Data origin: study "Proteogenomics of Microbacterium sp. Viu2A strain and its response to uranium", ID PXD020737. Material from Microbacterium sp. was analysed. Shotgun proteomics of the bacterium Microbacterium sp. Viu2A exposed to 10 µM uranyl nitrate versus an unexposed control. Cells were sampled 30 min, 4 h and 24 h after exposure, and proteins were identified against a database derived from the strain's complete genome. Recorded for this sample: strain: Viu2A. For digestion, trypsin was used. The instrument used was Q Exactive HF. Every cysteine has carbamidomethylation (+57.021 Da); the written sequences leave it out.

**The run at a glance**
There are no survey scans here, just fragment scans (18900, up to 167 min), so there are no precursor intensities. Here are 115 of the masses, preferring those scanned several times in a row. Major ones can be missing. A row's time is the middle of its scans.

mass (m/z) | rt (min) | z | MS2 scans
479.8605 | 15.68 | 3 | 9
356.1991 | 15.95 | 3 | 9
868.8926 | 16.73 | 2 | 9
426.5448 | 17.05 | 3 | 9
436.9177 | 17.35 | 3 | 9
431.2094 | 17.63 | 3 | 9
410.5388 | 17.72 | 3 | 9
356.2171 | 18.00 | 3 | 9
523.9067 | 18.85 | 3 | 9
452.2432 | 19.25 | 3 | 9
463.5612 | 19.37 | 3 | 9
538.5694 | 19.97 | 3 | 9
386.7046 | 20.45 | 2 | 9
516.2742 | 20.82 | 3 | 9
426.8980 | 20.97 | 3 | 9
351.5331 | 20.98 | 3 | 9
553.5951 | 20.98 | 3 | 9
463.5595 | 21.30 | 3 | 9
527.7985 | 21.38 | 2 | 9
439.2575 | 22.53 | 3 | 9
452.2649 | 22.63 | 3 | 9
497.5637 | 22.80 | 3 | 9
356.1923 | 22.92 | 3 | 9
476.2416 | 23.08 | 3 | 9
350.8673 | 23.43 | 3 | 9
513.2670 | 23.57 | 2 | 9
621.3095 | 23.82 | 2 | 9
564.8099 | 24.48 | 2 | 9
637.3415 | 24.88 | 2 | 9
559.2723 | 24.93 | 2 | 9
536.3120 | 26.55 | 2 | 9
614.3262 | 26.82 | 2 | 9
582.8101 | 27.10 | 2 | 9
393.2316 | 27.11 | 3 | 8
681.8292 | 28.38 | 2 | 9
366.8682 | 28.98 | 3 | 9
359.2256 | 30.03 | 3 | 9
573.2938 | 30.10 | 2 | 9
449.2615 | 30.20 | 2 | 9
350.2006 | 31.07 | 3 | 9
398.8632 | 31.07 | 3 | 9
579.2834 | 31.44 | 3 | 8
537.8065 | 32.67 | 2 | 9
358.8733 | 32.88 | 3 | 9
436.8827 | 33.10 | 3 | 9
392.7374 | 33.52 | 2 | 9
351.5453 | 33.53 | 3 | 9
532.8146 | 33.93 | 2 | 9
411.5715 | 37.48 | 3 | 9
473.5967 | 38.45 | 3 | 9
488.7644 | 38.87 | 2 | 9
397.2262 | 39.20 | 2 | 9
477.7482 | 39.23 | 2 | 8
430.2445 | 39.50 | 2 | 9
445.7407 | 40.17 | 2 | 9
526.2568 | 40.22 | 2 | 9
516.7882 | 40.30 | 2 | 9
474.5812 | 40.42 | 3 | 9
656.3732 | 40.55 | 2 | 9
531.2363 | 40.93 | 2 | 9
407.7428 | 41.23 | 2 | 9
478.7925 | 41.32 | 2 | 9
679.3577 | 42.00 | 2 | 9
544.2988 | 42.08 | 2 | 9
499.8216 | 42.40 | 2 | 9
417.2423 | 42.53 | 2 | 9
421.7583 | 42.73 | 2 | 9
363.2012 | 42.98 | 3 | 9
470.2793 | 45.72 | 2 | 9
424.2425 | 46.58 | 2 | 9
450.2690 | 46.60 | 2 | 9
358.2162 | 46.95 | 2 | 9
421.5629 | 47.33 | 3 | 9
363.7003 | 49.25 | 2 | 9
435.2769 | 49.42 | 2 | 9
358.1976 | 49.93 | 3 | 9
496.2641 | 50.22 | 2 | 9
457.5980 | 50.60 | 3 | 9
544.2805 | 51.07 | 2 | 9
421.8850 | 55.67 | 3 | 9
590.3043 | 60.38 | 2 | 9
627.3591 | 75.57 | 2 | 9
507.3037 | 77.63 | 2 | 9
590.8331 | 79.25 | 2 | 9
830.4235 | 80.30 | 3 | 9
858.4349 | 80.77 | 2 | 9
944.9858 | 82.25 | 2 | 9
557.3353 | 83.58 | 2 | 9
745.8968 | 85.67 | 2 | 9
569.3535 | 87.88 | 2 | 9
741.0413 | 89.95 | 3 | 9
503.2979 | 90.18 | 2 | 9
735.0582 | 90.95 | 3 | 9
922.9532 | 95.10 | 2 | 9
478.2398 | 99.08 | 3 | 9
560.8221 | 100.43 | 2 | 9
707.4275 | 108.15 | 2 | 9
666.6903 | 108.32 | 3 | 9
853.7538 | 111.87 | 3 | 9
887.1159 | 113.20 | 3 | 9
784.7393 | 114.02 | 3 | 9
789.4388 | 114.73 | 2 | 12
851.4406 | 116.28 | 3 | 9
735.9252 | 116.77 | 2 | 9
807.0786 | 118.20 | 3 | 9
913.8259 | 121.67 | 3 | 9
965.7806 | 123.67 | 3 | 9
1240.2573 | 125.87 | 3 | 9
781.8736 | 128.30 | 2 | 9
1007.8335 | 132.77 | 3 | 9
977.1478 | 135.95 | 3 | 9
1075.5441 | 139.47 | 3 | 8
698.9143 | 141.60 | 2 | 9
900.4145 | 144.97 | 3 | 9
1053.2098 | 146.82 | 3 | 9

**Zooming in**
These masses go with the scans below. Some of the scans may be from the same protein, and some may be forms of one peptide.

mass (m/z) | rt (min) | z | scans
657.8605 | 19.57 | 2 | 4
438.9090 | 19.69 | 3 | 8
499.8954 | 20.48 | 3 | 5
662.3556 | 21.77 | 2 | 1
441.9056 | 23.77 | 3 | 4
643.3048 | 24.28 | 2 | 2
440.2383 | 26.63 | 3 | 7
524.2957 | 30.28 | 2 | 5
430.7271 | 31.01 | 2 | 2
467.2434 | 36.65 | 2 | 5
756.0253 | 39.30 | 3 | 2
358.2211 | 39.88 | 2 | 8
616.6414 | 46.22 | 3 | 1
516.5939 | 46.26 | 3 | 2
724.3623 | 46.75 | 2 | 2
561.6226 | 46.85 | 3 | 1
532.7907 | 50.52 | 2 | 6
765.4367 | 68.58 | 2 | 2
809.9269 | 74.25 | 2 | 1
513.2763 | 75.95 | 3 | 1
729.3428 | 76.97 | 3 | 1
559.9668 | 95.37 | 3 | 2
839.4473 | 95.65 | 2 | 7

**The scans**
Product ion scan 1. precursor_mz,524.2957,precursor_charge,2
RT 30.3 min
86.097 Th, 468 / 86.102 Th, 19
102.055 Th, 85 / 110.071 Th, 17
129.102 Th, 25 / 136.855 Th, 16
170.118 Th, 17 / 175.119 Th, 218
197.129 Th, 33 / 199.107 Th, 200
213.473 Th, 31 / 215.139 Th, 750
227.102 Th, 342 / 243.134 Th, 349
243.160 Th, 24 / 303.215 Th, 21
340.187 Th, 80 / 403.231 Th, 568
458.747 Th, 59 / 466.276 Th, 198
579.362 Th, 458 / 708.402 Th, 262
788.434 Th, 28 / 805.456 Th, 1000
Putative peptide: LEPEIYKR
Certainty: 0.99
Peaks accounted for: 805.456 -> y6, 215.139 -> a2, 403.231 -> y6^2, 86.097 -> immonium L/I, 579.362 -> y4, 243.134 -> b2, 227.102 -> internal-EP, 708.402 -> y5, 175.119 -> y1, 199.107 -> internal-EP-CO, 466.276 -> y3, 102.055 -> immonium E, 340.187 -> b3, 458.747 -> y7-H2O^2, 788.434 -> y6-NH3, 303.215 -> y2

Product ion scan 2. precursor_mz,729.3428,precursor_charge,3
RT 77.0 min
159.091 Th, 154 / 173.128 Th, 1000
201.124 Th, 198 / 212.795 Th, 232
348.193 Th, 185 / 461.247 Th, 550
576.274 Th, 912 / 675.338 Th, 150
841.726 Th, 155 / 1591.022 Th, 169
Putative peptide: SLFAWKQQDEDYVDGSAAR
Certainty: 0.90
Peaks accounted for: 173.128 -> a2, 576.274 -> y6, 461.247 -> y5, 201.124 -> b2, 348.193 -> b3, 159.091 -> immonium W, 675.338 -> y7

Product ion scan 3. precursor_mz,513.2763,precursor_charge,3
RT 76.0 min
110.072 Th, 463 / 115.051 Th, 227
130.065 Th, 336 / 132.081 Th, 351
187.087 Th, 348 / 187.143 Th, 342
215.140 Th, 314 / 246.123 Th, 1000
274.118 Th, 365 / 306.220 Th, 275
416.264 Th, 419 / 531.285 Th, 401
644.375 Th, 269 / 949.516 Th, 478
Putative peptide: SWTITPAHIDGLAR
Certainty: 0.90
Peaks accounted for: 246.123 -> a2, 949.516 -> y9, 110.072 -> immonium H, 416.264 -> y4, 531.285 -> y5, 274.118 -> b2, 187.143 -> internal-TI-CO, 215.140 -> internal-TI, 644.375 -> y6

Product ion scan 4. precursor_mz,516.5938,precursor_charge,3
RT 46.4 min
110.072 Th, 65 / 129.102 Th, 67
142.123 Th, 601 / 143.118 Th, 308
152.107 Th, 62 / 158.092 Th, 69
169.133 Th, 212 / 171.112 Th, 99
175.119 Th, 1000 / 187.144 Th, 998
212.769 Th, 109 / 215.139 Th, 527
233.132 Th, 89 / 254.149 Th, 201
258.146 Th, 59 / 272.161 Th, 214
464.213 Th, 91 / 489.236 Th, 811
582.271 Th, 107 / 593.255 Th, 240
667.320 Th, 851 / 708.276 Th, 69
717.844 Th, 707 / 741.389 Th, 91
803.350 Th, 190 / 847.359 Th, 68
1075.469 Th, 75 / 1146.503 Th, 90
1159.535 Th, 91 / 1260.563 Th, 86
Putative peptide: ITGIADIRDESSDR
Certainty: 0.99
Peaks accounted for: 175.119 -> y1, 187.144 -> a2, 667.320 -> y12^2, 489.236 -> y8^2, 717.844 -> y13^2, 215.139 -> b2, 143.118 -> internal-GI-CO, 593.255 -> y5, 272.161 -> b3, 254.149 -> b3-H2O, 582.271 -> y10^2, 171.112 -> internal-GI, 464.213 -> y4, 1146.503 -> y10-NH3, 1075.469 -> y9-NH3, 158.092 -> y1-NH3, 708.276 -> y6, 847.359 -> y7-NH3

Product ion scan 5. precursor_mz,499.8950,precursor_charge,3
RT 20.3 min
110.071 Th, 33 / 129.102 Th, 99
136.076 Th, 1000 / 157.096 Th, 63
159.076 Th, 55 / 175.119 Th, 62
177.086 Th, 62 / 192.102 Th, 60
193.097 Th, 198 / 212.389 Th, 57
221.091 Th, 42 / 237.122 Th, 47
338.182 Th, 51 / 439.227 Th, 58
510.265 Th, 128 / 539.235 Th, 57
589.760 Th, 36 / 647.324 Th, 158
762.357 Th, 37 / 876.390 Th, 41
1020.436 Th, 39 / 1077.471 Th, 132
Putative peptide: VGYTGGSNDHATYR
Certainty: 0.99
Peaks accounted for: 136.076 -> immonium Y, 193.097 -> internal-GY-CO, 647.324 -> y5, 1077.471 -> y10, 510.265 -> y4, 129.102 -> a2, 157.096 -> b2, 175.119 -> y1, 439.227 -> y3, 539.235 -> y10^2, 159.076 -> internal-TG, 338.182 -> y2, 221.091 -> internal-GY, 876.390 -> y7, 1020.436 -> y9, 762.357 -> y6, 589.760 -> y11^2, 110.071 -> immonium H

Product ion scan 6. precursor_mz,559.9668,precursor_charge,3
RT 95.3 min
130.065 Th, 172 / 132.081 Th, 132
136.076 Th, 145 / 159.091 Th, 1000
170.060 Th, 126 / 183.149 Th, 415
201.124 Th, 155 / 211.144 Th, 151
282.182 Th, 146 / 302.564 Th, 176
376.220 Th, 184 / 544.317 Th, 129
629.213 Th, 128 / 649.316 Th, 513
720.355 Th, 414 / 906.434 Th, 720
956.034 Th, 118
Putative peptide: LSVVYPIWADSATQK
Certainty: 0.90
Peaks accounted for: 159.091 -> immonium W, 906.434 -> y8, 649.316 -> y6, 183.149 -> internal-PI-CO, 720.355 -> y7, 376.220 -> y3, 201.124 -> b2, 211.144 -> internal-PI, 282.182 -> b3-H2O, 136.076 -> immonium Y, 544.317 -> b5-H2O

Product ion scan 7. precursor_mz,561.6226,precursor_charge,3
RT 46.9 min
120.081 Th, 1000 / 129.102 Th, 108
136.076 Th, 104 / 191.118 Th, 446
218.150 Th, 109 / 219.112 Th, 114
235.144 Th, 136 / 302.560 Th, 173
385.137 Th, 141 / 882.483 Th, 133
Putative peptide: FAPGDDVVHERLEAK
Certainty: 0.60
Peaks accounted for: 120.081 -> immonium F, 191.118 -> a2, 385.137 -> internal-PGDD, 882.483 -> y7, 219.112 -> b2, 218.150 -> y2, 129.102 -> y1-H2O

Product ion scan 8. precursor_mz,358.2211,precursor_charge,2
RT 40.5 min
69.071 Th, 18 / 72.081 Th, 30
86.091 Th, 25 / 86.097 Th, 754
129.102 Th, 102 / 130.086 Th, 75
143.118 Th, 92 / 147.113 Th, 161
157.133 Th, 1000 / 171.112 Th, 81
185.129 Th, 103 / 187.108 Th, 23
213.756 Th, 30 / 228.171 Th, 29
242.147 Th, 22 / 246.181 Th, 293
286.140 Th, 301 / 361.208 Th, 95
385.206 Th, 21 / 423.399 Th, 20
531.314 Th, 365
Putative peptide: AIGIDVK
Certainty: 0.99
Peaks accounted for: 157.133 -> a2, 86.097 -> immonium L/I, 531.314 -> y5, 286.140 -> internal-GID, 246.181 -> y2, 147.113 -> y1, 185.129 -> b2, 129.102 -> y1-H2O, 361.208 -> y3, 143.118 -> internal-IG-CO, 171.112 -> internal-IG, 130.086 -> y1-NH3, 72.081 -> immonium V, 228.171 -> y2-H2O, 242.147 -> b3, 385.206 -> internal-GIDV

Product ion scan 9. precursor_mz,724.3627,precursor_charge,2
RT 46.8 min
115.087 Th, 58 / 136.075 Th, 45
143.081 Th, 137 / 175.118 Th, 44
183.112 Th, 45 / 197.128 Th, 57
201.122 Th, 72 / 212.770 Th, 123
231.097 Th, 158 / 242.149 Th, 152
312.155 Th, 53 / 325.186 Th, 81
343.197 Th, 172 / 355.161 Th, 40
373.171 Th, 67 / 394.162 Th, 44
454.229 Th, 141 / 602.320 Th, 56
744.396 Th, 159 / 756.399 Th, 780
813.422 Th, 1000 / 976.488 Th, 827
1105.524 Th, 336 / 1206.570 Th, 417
Putative peptide: AAVTEYGPGGEQLR
Certainty: 0.99
Peaks accounted for: 813.422 -> y8, 976.488 -> y9, 756.399 -> y7, 1206.570 -> y11, 1105.524 -> y10, 343.197 -> b4, 231.097 -> internal-TE, 242.149 -> b3, 454.229 -> b5-H2O, 143.081 -> b2, 325.186 -> b4-H2O, 201.122 -> internal-VT, 115.087 -> a2, 602.320 -> y5, 136.075 -> immonium Y, 183.112 -> internal-VT-H2O, 394.162 -> internal-TEY, 175.118 -> y1

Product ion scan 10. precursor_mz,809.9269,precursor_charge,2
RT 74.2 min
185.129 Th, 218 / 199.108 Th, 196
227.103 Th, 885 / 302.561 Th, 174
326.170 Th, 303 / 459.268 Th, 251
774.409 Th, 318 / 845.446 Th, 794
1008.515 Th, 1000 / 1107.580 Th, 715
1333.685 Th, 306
Putative peptide: LATPEVYATVDAAAAR
Certainty: 0.90
Peaks accounted for: 1008.515 -> y10, 227.103 -> internal-PE, 845.446 -> b8, 1107.580 -> y11, 774.409 -> b7, 1333.685 -> y13, 326.170 -> internal-PEV, 459.268 -> y5, 185.129 -> b2, 199.108 -> internal-TP

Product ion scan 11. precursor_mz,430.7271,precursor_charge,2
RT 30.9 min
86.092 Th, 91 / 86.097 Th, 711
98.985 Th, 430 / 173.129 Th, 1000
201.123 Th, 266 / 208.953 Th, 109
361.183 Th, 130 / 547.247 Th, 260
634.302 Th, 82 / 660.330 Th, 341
Putative peptide: SILADEGR
Certainty: 0.90
Peaks accounted for: 173.129 -> a2, 86.097 -> immonium L/I, 660.330 -> y6, 201.123 -> b2, 547.247 -> y5, 361.183 -> y3

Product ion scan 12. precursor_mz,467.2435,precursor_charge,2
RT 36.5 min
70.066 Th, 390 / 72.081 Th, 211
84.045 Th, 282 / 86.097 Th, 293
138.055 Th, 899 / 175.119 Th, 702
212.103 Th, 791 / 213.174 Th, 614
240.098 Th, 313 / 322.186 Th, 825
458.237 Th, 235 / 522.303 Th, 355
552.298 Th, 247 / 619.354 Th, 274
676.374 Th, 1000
Putative peptide: QEGPTVFR
Certainty: 0.99
Peaks accounted for: 676.374 -> y6, 322.186 -> y2, 175.119 -> y1, 70.066 -> immonium P, 522.303 -> y4, 240.098 -> b2-H2O, 84.045 -> immonium E-H2O, 619.354 -> y5, 458.237 -> prec-H2O^2, 72.081 -> immonium V

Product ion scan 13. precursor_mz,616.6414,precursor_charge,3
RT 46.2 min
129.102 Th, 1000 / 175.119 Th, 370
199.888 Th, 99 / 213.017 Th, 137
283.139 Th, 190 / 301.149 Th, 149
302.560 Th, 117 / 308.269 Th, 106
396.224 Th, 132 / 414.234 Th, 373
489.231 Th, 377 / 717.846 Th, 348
Relative to scan 4, this peptide measures about 300.14 Da heavier. The peaks in common include scan 4's y1, y8^2 and y13^2.
Putative peptide: DGKITGIADIRDESSDR
Certainty: 0.90
Peaks accounted for: 489.231 -> y8^2, 414.234 -> b4, 175.119 -> y1, 717.846 -> y13^2, 283.139 -> b3-H2O, 301.149 -> b3, 396.224 -> b4-H2O

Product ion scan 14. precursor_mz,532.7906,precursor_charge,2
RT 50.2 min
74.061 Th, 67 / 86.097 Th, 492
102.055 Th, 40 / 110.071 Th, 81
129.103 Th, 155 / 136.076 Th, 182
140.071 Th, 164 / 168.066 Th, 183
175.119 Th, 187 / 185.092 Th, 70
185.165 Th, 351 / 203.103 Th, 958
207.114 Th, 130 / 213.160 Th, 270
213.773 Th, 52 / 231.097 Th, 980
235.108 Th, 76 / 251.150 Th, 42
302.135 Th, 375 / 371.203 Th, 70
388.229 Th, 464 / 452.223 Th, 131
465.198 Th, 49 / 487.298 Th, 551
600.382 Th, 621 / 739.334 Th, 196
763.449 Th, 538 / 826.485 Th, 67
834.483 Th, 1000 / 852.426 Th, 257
Putative peptide: TEAYLVGGVR
Certainty: 0.99
Peaks accounted for: 834.483 -> y8, 231.097 -> b2, 203.103 -> a2, 600.382 -> y6, 487.298 -> y5, 763.449 -> y7, 86.097 -> immonium L/I, 388.229 -> y4, 302.135 -> b3, 185.165 -> internal-LV-CO, 213.160 -> internal-LV, 175.119 -> y1, 136.076 -> immonium Y, 207.114 -> internal-AY-CO, 235.108 -> internal-AY, 371.203 -> y4-NH3, 74.061 -> a1, 465.198 -> b4, 102.055 -> immonium E

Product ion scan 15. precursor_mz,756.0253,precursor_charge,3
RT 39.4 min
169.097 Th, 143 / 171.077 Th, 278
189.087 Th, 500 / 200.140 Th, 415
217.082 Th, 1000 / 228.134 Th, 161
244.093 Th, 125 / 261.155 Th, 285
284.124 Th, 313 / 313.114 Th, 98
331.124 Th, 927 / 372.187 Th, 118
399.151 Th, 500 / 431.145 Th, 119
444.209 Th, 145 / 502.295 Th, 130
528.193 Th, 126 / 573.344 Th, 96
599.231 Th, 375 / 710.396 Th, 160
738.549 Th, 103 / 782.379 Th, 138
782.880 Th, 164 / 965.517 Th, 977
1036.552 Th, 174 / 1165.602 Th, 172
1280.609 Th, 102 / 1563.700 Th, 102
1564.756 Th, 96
Putative peptide: SENLSTAPADDEAPSAHAIQNK
Certainty: 0.99
Peaks accounted for: 217.082 -> b2, 965.517 -> y9, 331.124 -> b3, 189.087 -> a2, 399.151 -> internal-PADD, 200.140 -> internal-NL-CO, 599.231 -> internal-PADDEA, 284.124 -> internal-PAD, 261.155 -> y2, 1036.552 -> y10, 1165.602 -> y11, 782.880 -> y15^2 isotope, 228.134 -> internal-NL, 710.396 -> y6, 444.209 -> b4, 169.097 -> internal-AP, 782.379 -> y15^2, 502.295 -> y4, 528.193 -> internal-PADDE, 244.093 -> internal-EN, 372.187 -> y3-NH3, 1280.609 -> y12, 313.114 -> b3-H2O, 573.344 -> y5

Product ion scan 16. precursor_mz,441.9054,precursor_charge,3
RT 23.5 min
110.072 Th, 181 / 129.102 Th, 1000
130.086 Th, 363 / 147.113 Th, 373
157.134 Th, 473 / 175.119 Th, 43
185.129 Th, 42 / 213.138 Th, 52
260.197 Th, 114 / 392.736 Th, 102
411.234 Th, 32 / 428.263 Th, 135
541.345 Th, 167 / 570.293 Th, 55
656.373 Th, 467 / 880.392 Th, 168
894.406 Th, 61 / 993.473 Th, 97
Putative peptide: AIHDRDDAVALK
Certainty: 0.90
Peaks accounted for: 129.102 -> y1-H2O, 157.134 -> a2, 147.113 -> y1, 130.086 -> y1-NH3, 110.072 -> immonium H, 260.197 -> y2, 993.473 -> b9, 894.406 -> b8, 570.293 -> y10^2, 185.129 -> b2

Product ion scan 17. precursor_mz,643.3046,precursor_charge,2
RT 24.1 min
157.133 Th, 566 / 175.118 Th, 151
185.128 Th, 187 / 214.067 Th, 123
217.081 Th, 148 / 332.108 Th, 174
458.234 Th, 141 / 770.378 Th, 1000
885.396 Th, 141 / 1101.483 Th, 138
Putative peptide: ALSEDPNTPADR
Certainty: 0.90
Peaks accounted for: 770.378 -> y7, 157.133 -> a2, 185.128 -> b2, 332.108 -> internal-SED, 175.118 -> y1, 217.081 -> internal-SE, 885.396 -> y8, 458.234 -> y4, 1101.483 -> y10

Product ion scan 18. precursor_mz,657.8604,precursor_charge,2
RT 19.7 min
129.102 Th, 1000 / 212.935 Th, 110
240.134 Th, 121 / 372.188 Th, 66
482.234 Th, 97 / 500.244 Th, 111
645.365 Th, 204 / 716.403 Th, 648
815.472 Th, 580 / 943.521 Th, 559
Putative peptide: GGEKQVASIQAAR
Certainty: 0.90
Peaks accounted for: 716.403 -> y7, 815.472 -> y8, 943.521 -> y9, 645.365 -> y6, 500.244 -> b5, 482.234 -> b5-H2O, 372.188 -> b4

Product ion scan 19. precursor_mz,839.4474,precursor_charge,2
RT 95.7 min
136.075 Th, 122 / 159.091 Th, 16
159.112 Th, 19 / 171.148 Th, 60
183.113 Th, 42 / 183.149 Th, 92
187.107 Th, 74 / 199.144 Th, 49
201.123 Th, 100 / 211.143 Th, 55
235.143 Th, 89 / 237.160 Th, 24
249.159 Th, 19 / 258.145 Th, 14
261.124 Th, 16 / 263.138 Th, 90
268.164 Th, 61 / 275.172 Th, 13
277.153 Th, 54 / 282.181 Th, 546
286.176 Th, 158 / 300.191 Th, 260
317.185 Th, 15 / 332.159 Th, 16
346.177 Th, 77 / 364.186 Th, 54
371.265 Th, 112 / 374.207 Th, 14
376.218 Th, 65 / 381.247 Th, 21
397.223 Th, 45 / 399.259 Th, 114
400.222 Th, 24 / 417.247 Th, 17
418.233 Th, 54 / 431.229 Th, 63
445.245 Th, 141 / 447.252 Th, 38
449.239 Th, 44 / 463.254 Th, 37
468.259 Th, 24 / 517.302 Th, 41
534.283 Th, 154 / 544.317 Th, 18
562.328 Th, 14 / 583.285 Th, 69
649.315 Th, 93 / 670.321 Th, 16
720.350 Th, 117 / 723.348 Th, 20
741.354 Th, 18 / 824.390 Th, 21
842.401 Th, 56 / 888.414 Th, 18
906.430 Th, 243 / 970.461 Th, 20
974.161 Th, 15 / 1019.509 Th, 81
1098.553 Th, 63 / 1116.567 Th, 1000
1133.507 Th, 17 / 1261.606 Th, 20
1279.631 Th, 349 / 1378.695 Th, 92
The same neutral mass as scan 6, at another charge and at about the same time. Shared peaks include that scan's b2, y3, y6, y7 and y8.
Putative peptide: LSVVYPIWADSATQK
Certainty: 0.99
Peaks accounted for: 1116.567 -> y10, 282.181 -> b3-H2O, 1279.631 -> y11, 300.191 -> b3, 906.430 -> y8, 286.176 -> internal-SVV, 534.283 -> y5, 136.075 -> immonium Y, 720.350 -> y7, 399.259 -> b4, 371.265 -> a4, 201.123 -> b2, 649.315 -> y6, 183.149 -> internal-PI-CO, 1378.695 -> y12, 263.138 -> internal-VY, 235.143 -> internal-VY-CO, 1019.509 -> y9, 187.107 -> internal-SV, 583.285 -> internal-PIWAD, 376.218 -> y3, 1098.553 -> y10-H2O, 268.164 -> internal-SVV-H2O, 171.148 -> internal-VV-CO, 211.143 -> internal-PI, 199.144 -> internal-VV, 397.223 -> internal-PIW, 449.239 -> internal-SVVY, 183.113 -> b2-H2O, 447.252 -> y4, 468.259 -> internal-PIWA, 381.247 -> b4-H2O, 159.112 -> internal-SV-CO, 888.414 -> y8-H2O, 544.317 -> b5-H2O, 159.091 -> immonium W, 261.124 -> internal-YP, 670.321 -> internal-PIWADS, 374.207 -> internal-YPI, 258.145 -> y2-NH3, 562.328 -> b5, 275.172 -> y2

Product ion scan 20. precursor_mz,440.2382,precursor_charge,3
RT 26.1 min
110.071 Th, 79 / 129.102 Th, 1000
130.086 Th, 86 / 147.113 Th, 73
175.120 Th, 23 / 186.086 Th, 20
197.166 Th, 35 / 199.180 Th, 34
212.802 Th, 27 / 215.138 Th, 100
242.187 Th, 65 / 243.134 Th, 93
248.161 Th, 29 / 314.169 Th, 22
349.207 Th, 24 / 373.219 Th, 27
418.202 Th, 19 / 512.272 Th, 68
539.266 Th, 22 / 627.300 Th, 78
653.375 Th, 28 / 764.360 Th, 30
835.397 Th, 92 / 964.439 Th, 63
Putative peptide: LKIEAHDYTTK
Certainty: 0.99
Peaks accounted for: 129.102 -> y1-H2O, 835.397 -> y7, 130.086 -> y1-NH3, 110.071 -> immonium H, 627.300 -> y5, 147.113 -> y1, 512.272 -> y4, 242.187 -> b2, 964.439 -> y8, 764.360 -> y6, 248.161 -> y2, 349.207 -> y3, 539.266 -> y9^2, 418.202 -> y7^2

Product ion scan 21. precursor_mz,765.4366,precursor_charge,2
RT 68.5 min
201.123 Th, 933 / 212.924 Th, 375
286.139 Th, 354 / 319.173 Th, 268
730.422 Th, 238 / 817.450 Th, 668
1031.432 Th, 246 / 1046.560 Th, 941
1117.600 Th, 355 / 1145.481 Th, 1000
Putative peptide: TVVLAGATSAAGLATAR
Certainty: 0.90
Peaks accounted for: 1046.560 -> y12, 201.123 -> b2, 817.450 -> y9, 1117.600 -> y13, 730.422 -> y8

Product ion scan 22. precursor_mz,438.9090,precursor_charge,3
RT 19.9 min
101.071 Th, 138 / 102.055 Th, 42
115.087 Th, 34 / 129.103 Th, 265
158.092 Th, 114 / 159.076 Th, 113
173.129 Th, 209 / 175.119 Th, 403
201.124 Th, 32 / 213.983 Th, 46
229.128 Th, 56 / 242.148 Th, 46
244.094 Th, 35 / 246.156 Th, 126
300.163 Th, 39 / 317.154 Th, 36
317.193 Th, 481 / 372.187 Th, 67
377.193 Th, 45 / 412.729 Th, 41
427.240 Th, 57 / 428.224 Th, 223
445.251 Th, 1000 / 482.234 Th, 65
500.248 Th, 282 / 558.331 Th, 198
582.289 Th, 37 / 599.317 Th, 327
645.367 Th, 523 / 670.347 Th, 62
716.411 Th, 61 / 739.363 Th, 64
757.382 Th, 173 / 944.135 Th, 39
The same neutral mass as scan 18, at another charge and at about the same time. The peaks in common include that scan's b4, b5, y6 and y7.
Putative peptide: GGEKQVASIQAAR
Certainty: 0.99
Peaks accounted for: 445.251 -> y4, 645.367 -> y6, 317.193 -> y3, 175.119 -> y1, 599.317 -> b6, 500.248 -> b5, 428.224 -> y4-NH3, 173.129 -> internal-SI-CO, 558.331 -> y5, 757.382 -> b8, 101.071 -> immonium Q, 246.156 -> y2, 158.092 -> y1-NH3, 159.076 -> internal-AS, 372.187 -> b4, 482.234 -> b5-H2O, 739.363 -> b8-H2O, 670.347 -> b7, 716.411 -> y7, 427.240 -> y4-H2O, 229.128 -> y2-NH3, 242.148 -> internal-IQ, 102.055 -> immonium E, 300.163 -> b6^2, 582.289 -> b6-NH3, 244.094 -> b3, 201.124 -> internal-SI

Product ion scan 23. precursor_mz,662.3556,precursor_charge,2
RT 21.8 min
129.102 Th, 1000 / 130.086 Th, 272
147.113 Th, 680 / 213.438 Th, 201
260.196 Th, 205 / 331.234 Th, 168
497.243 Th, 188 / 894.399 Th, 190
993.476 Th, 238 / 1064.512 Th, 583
The same neutral mass as scan 16, at another charge, but 2 min earlier. Recurring here: that scan's b8, b9, y1 and y2.
Putative peptide: AIHDRDDAVALK
Certainty: 0.90
Peaks accounted for: 129.102 -> y1-H2O, 147.113 -> y1, 1064.512 -> b10, 130.086 -> y1-NH3, 993.476 -> b9, 260.196 -> y2, 894.399 -> b8, 497.243 -> b9^2, 331.234 -> y3

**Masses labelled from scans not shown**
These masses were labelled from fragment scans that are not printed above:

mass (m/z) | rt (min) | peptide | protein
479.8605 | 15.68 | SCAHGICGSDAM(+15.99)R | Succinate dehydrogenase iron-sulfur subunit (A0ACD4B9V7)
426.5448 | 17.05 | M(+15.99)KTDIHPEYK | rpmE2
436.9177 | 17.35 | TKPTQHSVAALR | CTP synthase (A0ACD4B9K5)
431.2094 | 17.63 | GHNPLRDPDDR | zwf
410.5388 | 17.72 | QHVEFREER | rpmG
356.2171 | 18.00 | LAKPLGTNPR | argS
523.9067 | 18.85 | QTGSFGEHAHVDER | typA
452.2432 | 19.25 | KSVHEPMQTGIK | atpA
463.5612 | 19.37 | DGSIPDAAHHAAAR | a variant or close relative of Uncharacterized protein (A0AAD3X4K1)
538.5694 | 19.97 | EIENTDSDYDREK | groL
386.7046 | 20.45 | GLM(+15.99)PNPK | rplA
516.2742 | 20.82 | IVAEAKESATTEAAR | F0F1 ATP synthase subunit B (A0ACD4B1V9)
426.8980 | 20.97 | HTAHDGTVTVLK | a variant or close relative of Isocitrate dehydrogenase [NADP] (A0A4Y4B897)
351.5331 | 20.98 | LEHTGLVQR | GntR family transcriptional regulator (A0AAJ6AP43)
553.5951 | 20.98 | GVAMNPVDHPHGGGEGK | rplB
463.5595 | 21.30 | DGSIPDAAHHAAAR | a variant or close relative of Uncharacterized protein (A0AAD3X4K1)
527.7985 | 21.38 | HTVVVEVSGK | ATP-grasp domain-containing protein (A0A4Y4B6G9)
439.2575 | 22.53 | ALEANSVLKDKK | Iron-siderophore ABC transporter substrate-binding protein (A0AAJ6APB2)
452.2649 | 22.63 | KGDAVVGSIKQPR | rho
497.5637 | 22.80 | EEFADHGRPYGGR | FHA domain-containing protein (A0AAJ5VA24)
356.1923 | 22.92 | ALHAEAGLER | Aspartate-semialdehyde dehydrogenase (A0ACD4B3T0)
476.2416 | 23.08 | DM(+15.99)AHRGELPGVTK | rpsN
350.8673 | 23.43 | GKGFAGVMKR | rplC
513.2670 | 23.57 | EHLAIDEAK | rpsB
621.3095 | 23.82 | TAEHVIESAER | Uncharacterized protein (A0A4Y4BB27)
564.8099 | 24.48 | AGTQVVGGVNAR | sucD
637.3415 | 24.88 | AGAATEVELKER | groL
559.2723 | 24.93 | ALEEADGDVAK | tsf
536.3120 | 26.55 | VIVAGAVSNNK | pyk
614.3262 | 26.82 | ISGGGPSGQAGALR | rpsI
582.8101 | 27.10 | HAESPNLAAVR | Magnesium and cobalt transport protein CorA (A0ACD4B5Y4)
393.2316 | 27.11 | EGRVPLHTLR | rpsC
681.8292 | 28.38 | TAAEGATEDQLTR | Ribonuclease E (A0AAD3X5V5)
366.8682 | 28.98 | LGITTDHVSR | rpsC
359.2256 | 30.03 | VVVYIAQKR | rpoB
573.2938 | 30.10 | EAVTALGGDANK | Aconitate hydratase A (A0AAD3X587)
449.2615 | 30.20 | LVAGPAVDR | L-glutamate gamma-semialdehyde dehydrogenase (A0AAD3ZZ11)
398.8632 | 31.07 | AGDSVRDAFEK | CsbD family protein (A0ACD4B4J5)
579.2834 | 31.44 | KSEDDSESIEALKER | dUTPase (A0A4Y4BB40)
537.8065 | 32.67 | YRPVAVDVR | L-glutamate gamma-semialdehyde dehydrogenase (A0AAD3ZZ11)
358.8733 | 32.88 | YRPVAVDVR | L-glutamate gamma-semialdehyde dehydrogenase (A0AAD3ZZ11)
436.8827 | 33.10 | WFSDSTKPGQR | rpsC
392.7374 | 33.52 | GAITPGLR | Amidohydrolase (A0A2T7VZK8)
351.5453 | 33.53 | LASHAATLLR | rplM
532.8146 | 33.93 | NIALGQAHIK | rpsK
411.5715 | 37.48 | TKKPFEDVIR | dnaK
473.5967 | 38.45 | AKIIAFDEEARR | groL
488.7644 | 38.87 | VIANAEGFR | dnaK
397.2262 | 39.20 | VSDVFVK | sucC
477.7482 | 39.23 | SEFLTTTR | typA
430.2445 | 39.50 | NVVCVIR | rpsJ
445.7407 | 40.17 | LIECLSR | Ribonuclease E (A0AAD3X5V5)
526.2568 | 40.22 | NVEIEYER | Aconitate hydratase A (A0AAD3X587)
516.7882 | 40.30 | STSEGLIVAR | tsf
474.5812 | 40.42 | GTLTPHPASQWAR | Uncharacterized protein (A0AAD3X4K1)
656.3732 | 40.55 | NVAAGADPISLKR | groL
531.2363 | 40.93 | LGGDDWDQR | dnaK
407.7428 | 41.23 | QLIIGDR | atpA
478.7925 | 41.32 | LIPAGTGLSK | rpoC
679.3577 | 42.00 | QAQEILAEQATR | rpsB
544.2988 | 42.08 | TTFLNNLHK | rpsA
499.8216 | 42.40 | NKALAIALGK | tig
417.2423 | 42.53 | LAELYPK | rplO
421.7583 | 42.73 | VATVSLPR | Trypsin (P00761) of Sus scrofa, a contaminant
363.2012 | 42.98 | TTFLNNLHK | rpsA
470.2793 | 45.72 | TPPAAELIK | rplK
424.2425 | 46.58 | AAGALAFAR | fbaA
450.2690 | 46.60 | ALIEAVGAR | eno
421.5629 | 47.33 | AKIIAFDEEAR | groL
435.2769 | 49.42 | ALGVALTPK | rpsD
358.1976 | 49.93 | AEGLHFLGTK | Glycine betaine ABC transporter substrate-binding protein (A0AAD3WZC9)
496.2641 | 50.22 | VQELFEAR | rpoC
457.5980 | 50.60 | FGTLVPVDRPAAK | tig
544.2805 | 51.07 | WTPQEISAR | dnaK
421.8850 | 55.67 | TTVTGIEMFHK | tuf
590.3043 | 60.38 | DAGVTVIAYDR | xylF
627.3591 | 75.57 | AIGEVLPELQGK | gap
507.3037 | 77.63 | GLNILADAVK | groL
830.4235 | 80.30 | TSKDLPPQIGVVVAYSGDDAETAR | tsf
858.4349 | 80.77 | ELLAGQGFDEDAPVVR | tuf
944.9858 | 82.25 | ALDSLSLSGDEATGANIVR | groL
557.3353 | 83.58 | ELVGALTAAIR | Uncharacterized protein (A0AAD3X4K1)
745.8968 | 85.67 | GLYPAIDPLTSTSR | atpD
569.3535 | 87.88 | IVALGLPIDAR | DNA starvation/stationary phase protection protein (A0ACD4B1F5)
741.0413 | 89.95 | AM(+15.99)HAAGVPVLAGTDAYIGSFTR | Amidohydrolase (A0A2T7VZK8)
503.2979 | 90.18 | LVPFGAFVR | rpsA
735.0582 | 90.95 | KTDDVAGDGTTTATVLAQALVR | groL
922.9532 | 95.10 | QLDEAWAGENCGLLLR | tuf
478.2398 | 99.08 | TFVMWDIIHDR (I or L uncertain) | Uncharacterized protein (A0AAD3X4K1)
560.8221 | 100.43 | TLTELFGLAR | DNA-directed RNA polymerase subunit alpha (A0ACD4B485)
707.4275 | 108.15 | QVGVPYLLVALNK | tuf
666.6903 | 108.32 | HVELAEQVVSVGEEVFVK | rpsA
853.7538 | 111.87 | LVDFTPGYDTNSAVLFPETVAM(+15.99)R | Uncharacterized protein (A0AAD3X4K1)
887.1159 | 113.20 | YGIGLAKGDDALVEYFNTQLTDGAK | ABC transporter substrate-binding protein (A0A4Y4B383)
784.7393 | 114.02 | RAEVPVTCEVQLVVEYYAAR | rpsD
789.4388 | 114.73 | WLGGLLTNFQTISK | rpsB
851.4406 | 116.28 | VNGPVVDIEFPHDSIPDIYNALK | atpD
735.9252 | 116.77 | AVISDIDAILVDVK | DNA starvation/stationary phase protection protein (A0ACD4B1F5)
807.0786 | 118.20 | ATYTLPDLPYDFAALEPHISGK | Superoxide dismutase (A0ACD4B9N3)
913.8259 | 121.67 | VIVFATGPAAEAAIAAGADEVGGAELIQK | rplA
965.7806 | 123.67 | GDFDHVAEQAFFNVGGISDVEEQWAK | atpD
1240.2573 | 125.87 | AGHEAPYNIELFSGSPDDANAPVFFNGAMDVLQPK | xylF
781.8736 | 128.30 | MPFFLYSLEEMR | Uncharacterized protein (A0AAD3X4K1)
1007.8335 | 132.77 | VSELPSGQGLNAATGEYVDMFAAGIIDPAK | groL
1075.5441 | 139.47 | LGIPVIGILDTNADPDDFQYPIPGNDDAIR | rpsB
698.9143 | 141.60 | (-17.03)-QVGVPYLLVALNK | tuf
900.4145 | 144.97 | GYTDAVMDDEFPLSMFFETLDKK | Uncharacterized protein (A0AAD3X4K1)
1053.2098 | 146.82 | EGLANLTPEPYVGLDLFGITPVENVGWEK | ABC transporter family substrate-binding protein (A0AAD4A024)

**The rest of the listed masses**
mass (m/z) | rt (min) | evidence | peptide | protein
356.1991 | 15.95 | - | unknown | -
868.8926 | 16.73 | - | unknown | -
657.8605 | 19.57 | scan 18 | GGEKQVASIQAAR | rplI
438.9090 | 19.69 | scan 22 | GGEKQVASIQAAR | rplI
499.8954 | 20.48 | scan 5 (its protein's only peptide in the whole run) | VGYTGGSNDHATYR | msrA (rests on one peptide)
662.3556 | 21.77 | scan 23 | AIHDRDDAVALK | rplI
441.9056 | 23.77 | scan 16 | AIHDRDDAVALK | rplI
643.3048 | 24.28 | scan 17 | ALSEDPNTPADR | GH92 family glycosyl hydrolase (A0AAJ6ANF5)
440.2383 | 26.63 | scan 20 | LKIEAHDYTTK | infC
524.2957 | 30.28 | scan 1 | LEPEIYKR | ABC transporter family substrate-binding protein (A0AAD4A024)
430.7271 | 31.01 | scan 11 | SILADEGR | gyrA
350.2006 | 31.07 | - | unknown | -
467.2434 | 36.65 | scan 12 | QEGPTVFR | Ketoacyl-ACP synthase III (A0ACD4BAV6)
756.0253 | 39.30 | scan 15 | SENLSTAPADDEAPSAHAIQNK | leuS
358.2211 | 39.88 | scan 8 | AIGIDVK | ABC transporter family substrate-binding protein (A0AAD4A024)
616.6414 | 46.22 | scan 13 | DGKITGIADIRDESSDR | gyrA
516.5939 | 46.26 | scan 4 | ITGIADIRDESSDR | gyrA
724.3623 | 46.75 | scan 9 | AAVTEYGPGGEQLR | TetR/AcrR family transcriptional regulator (A0AAJ5VBY1)
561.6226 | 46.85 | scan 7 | FAPGDDVVHERLEAK (uncertain) | DEAD/DEAH box helicase (A0AAD3X2T5), if the peptide is right
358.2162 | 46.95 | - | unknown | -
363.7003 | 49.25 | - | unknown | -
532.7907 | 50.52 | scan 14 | TEAYLVGGVR | Putative beta-ketoadipyl-CoA thiolase (A0A4Y4B8Z9)
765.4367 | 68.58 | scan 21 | TVVLAGATSAAGLATAR | SDR family oxidoreductase (A0AAD3X320)
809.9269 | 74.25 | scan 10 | LATPEVYATVDAAAAR | hemL
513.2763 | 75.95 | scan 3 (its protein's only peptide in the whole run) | SWTITPAHIDGLAR | DUF917 domain-containing protein (A0ACD4B8B0) (rests on one peptide)
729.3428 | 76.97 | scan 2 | SLFAWKQQDEDYVDGSAAR | ilvC
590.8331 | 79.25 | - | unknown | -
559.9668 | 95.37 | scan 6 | LSVVYPIWADSATQK | ABC transporter family substrate-binding protein (A0AAD4A024)
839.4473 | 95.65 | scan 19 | LSVVYPIWADSATQK | ABC transporter family substrate-binding protein (A0AAD4A024)
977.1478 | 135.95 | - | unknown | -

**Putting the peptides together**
- Scans 1, 6, 8 and 19: 3 peptides of ABC transporter family substrate-binding protein (F6W70_09620, A0AAD4A024, Microbacterium maritypicum). These scans cover residues 405-419, 431-437 and 517-524 of its 569 residues.
- Scans 4, 11 and 13: 3 peptides of DNA gyrase subunit A (gyrA, A0ACD4B600, Microbacterium maritypicum). These scans cover residues 293-309 and 467-474 of its 851 residues.
- Scans 16, 18, 22 and 23: 2 peptides of 50S ribosomal protein L9 (rplI, A0ACD4B6M7, Microbacterium maritypicum). These scans cover residues 43-55 and 59-70 of its 150 residues.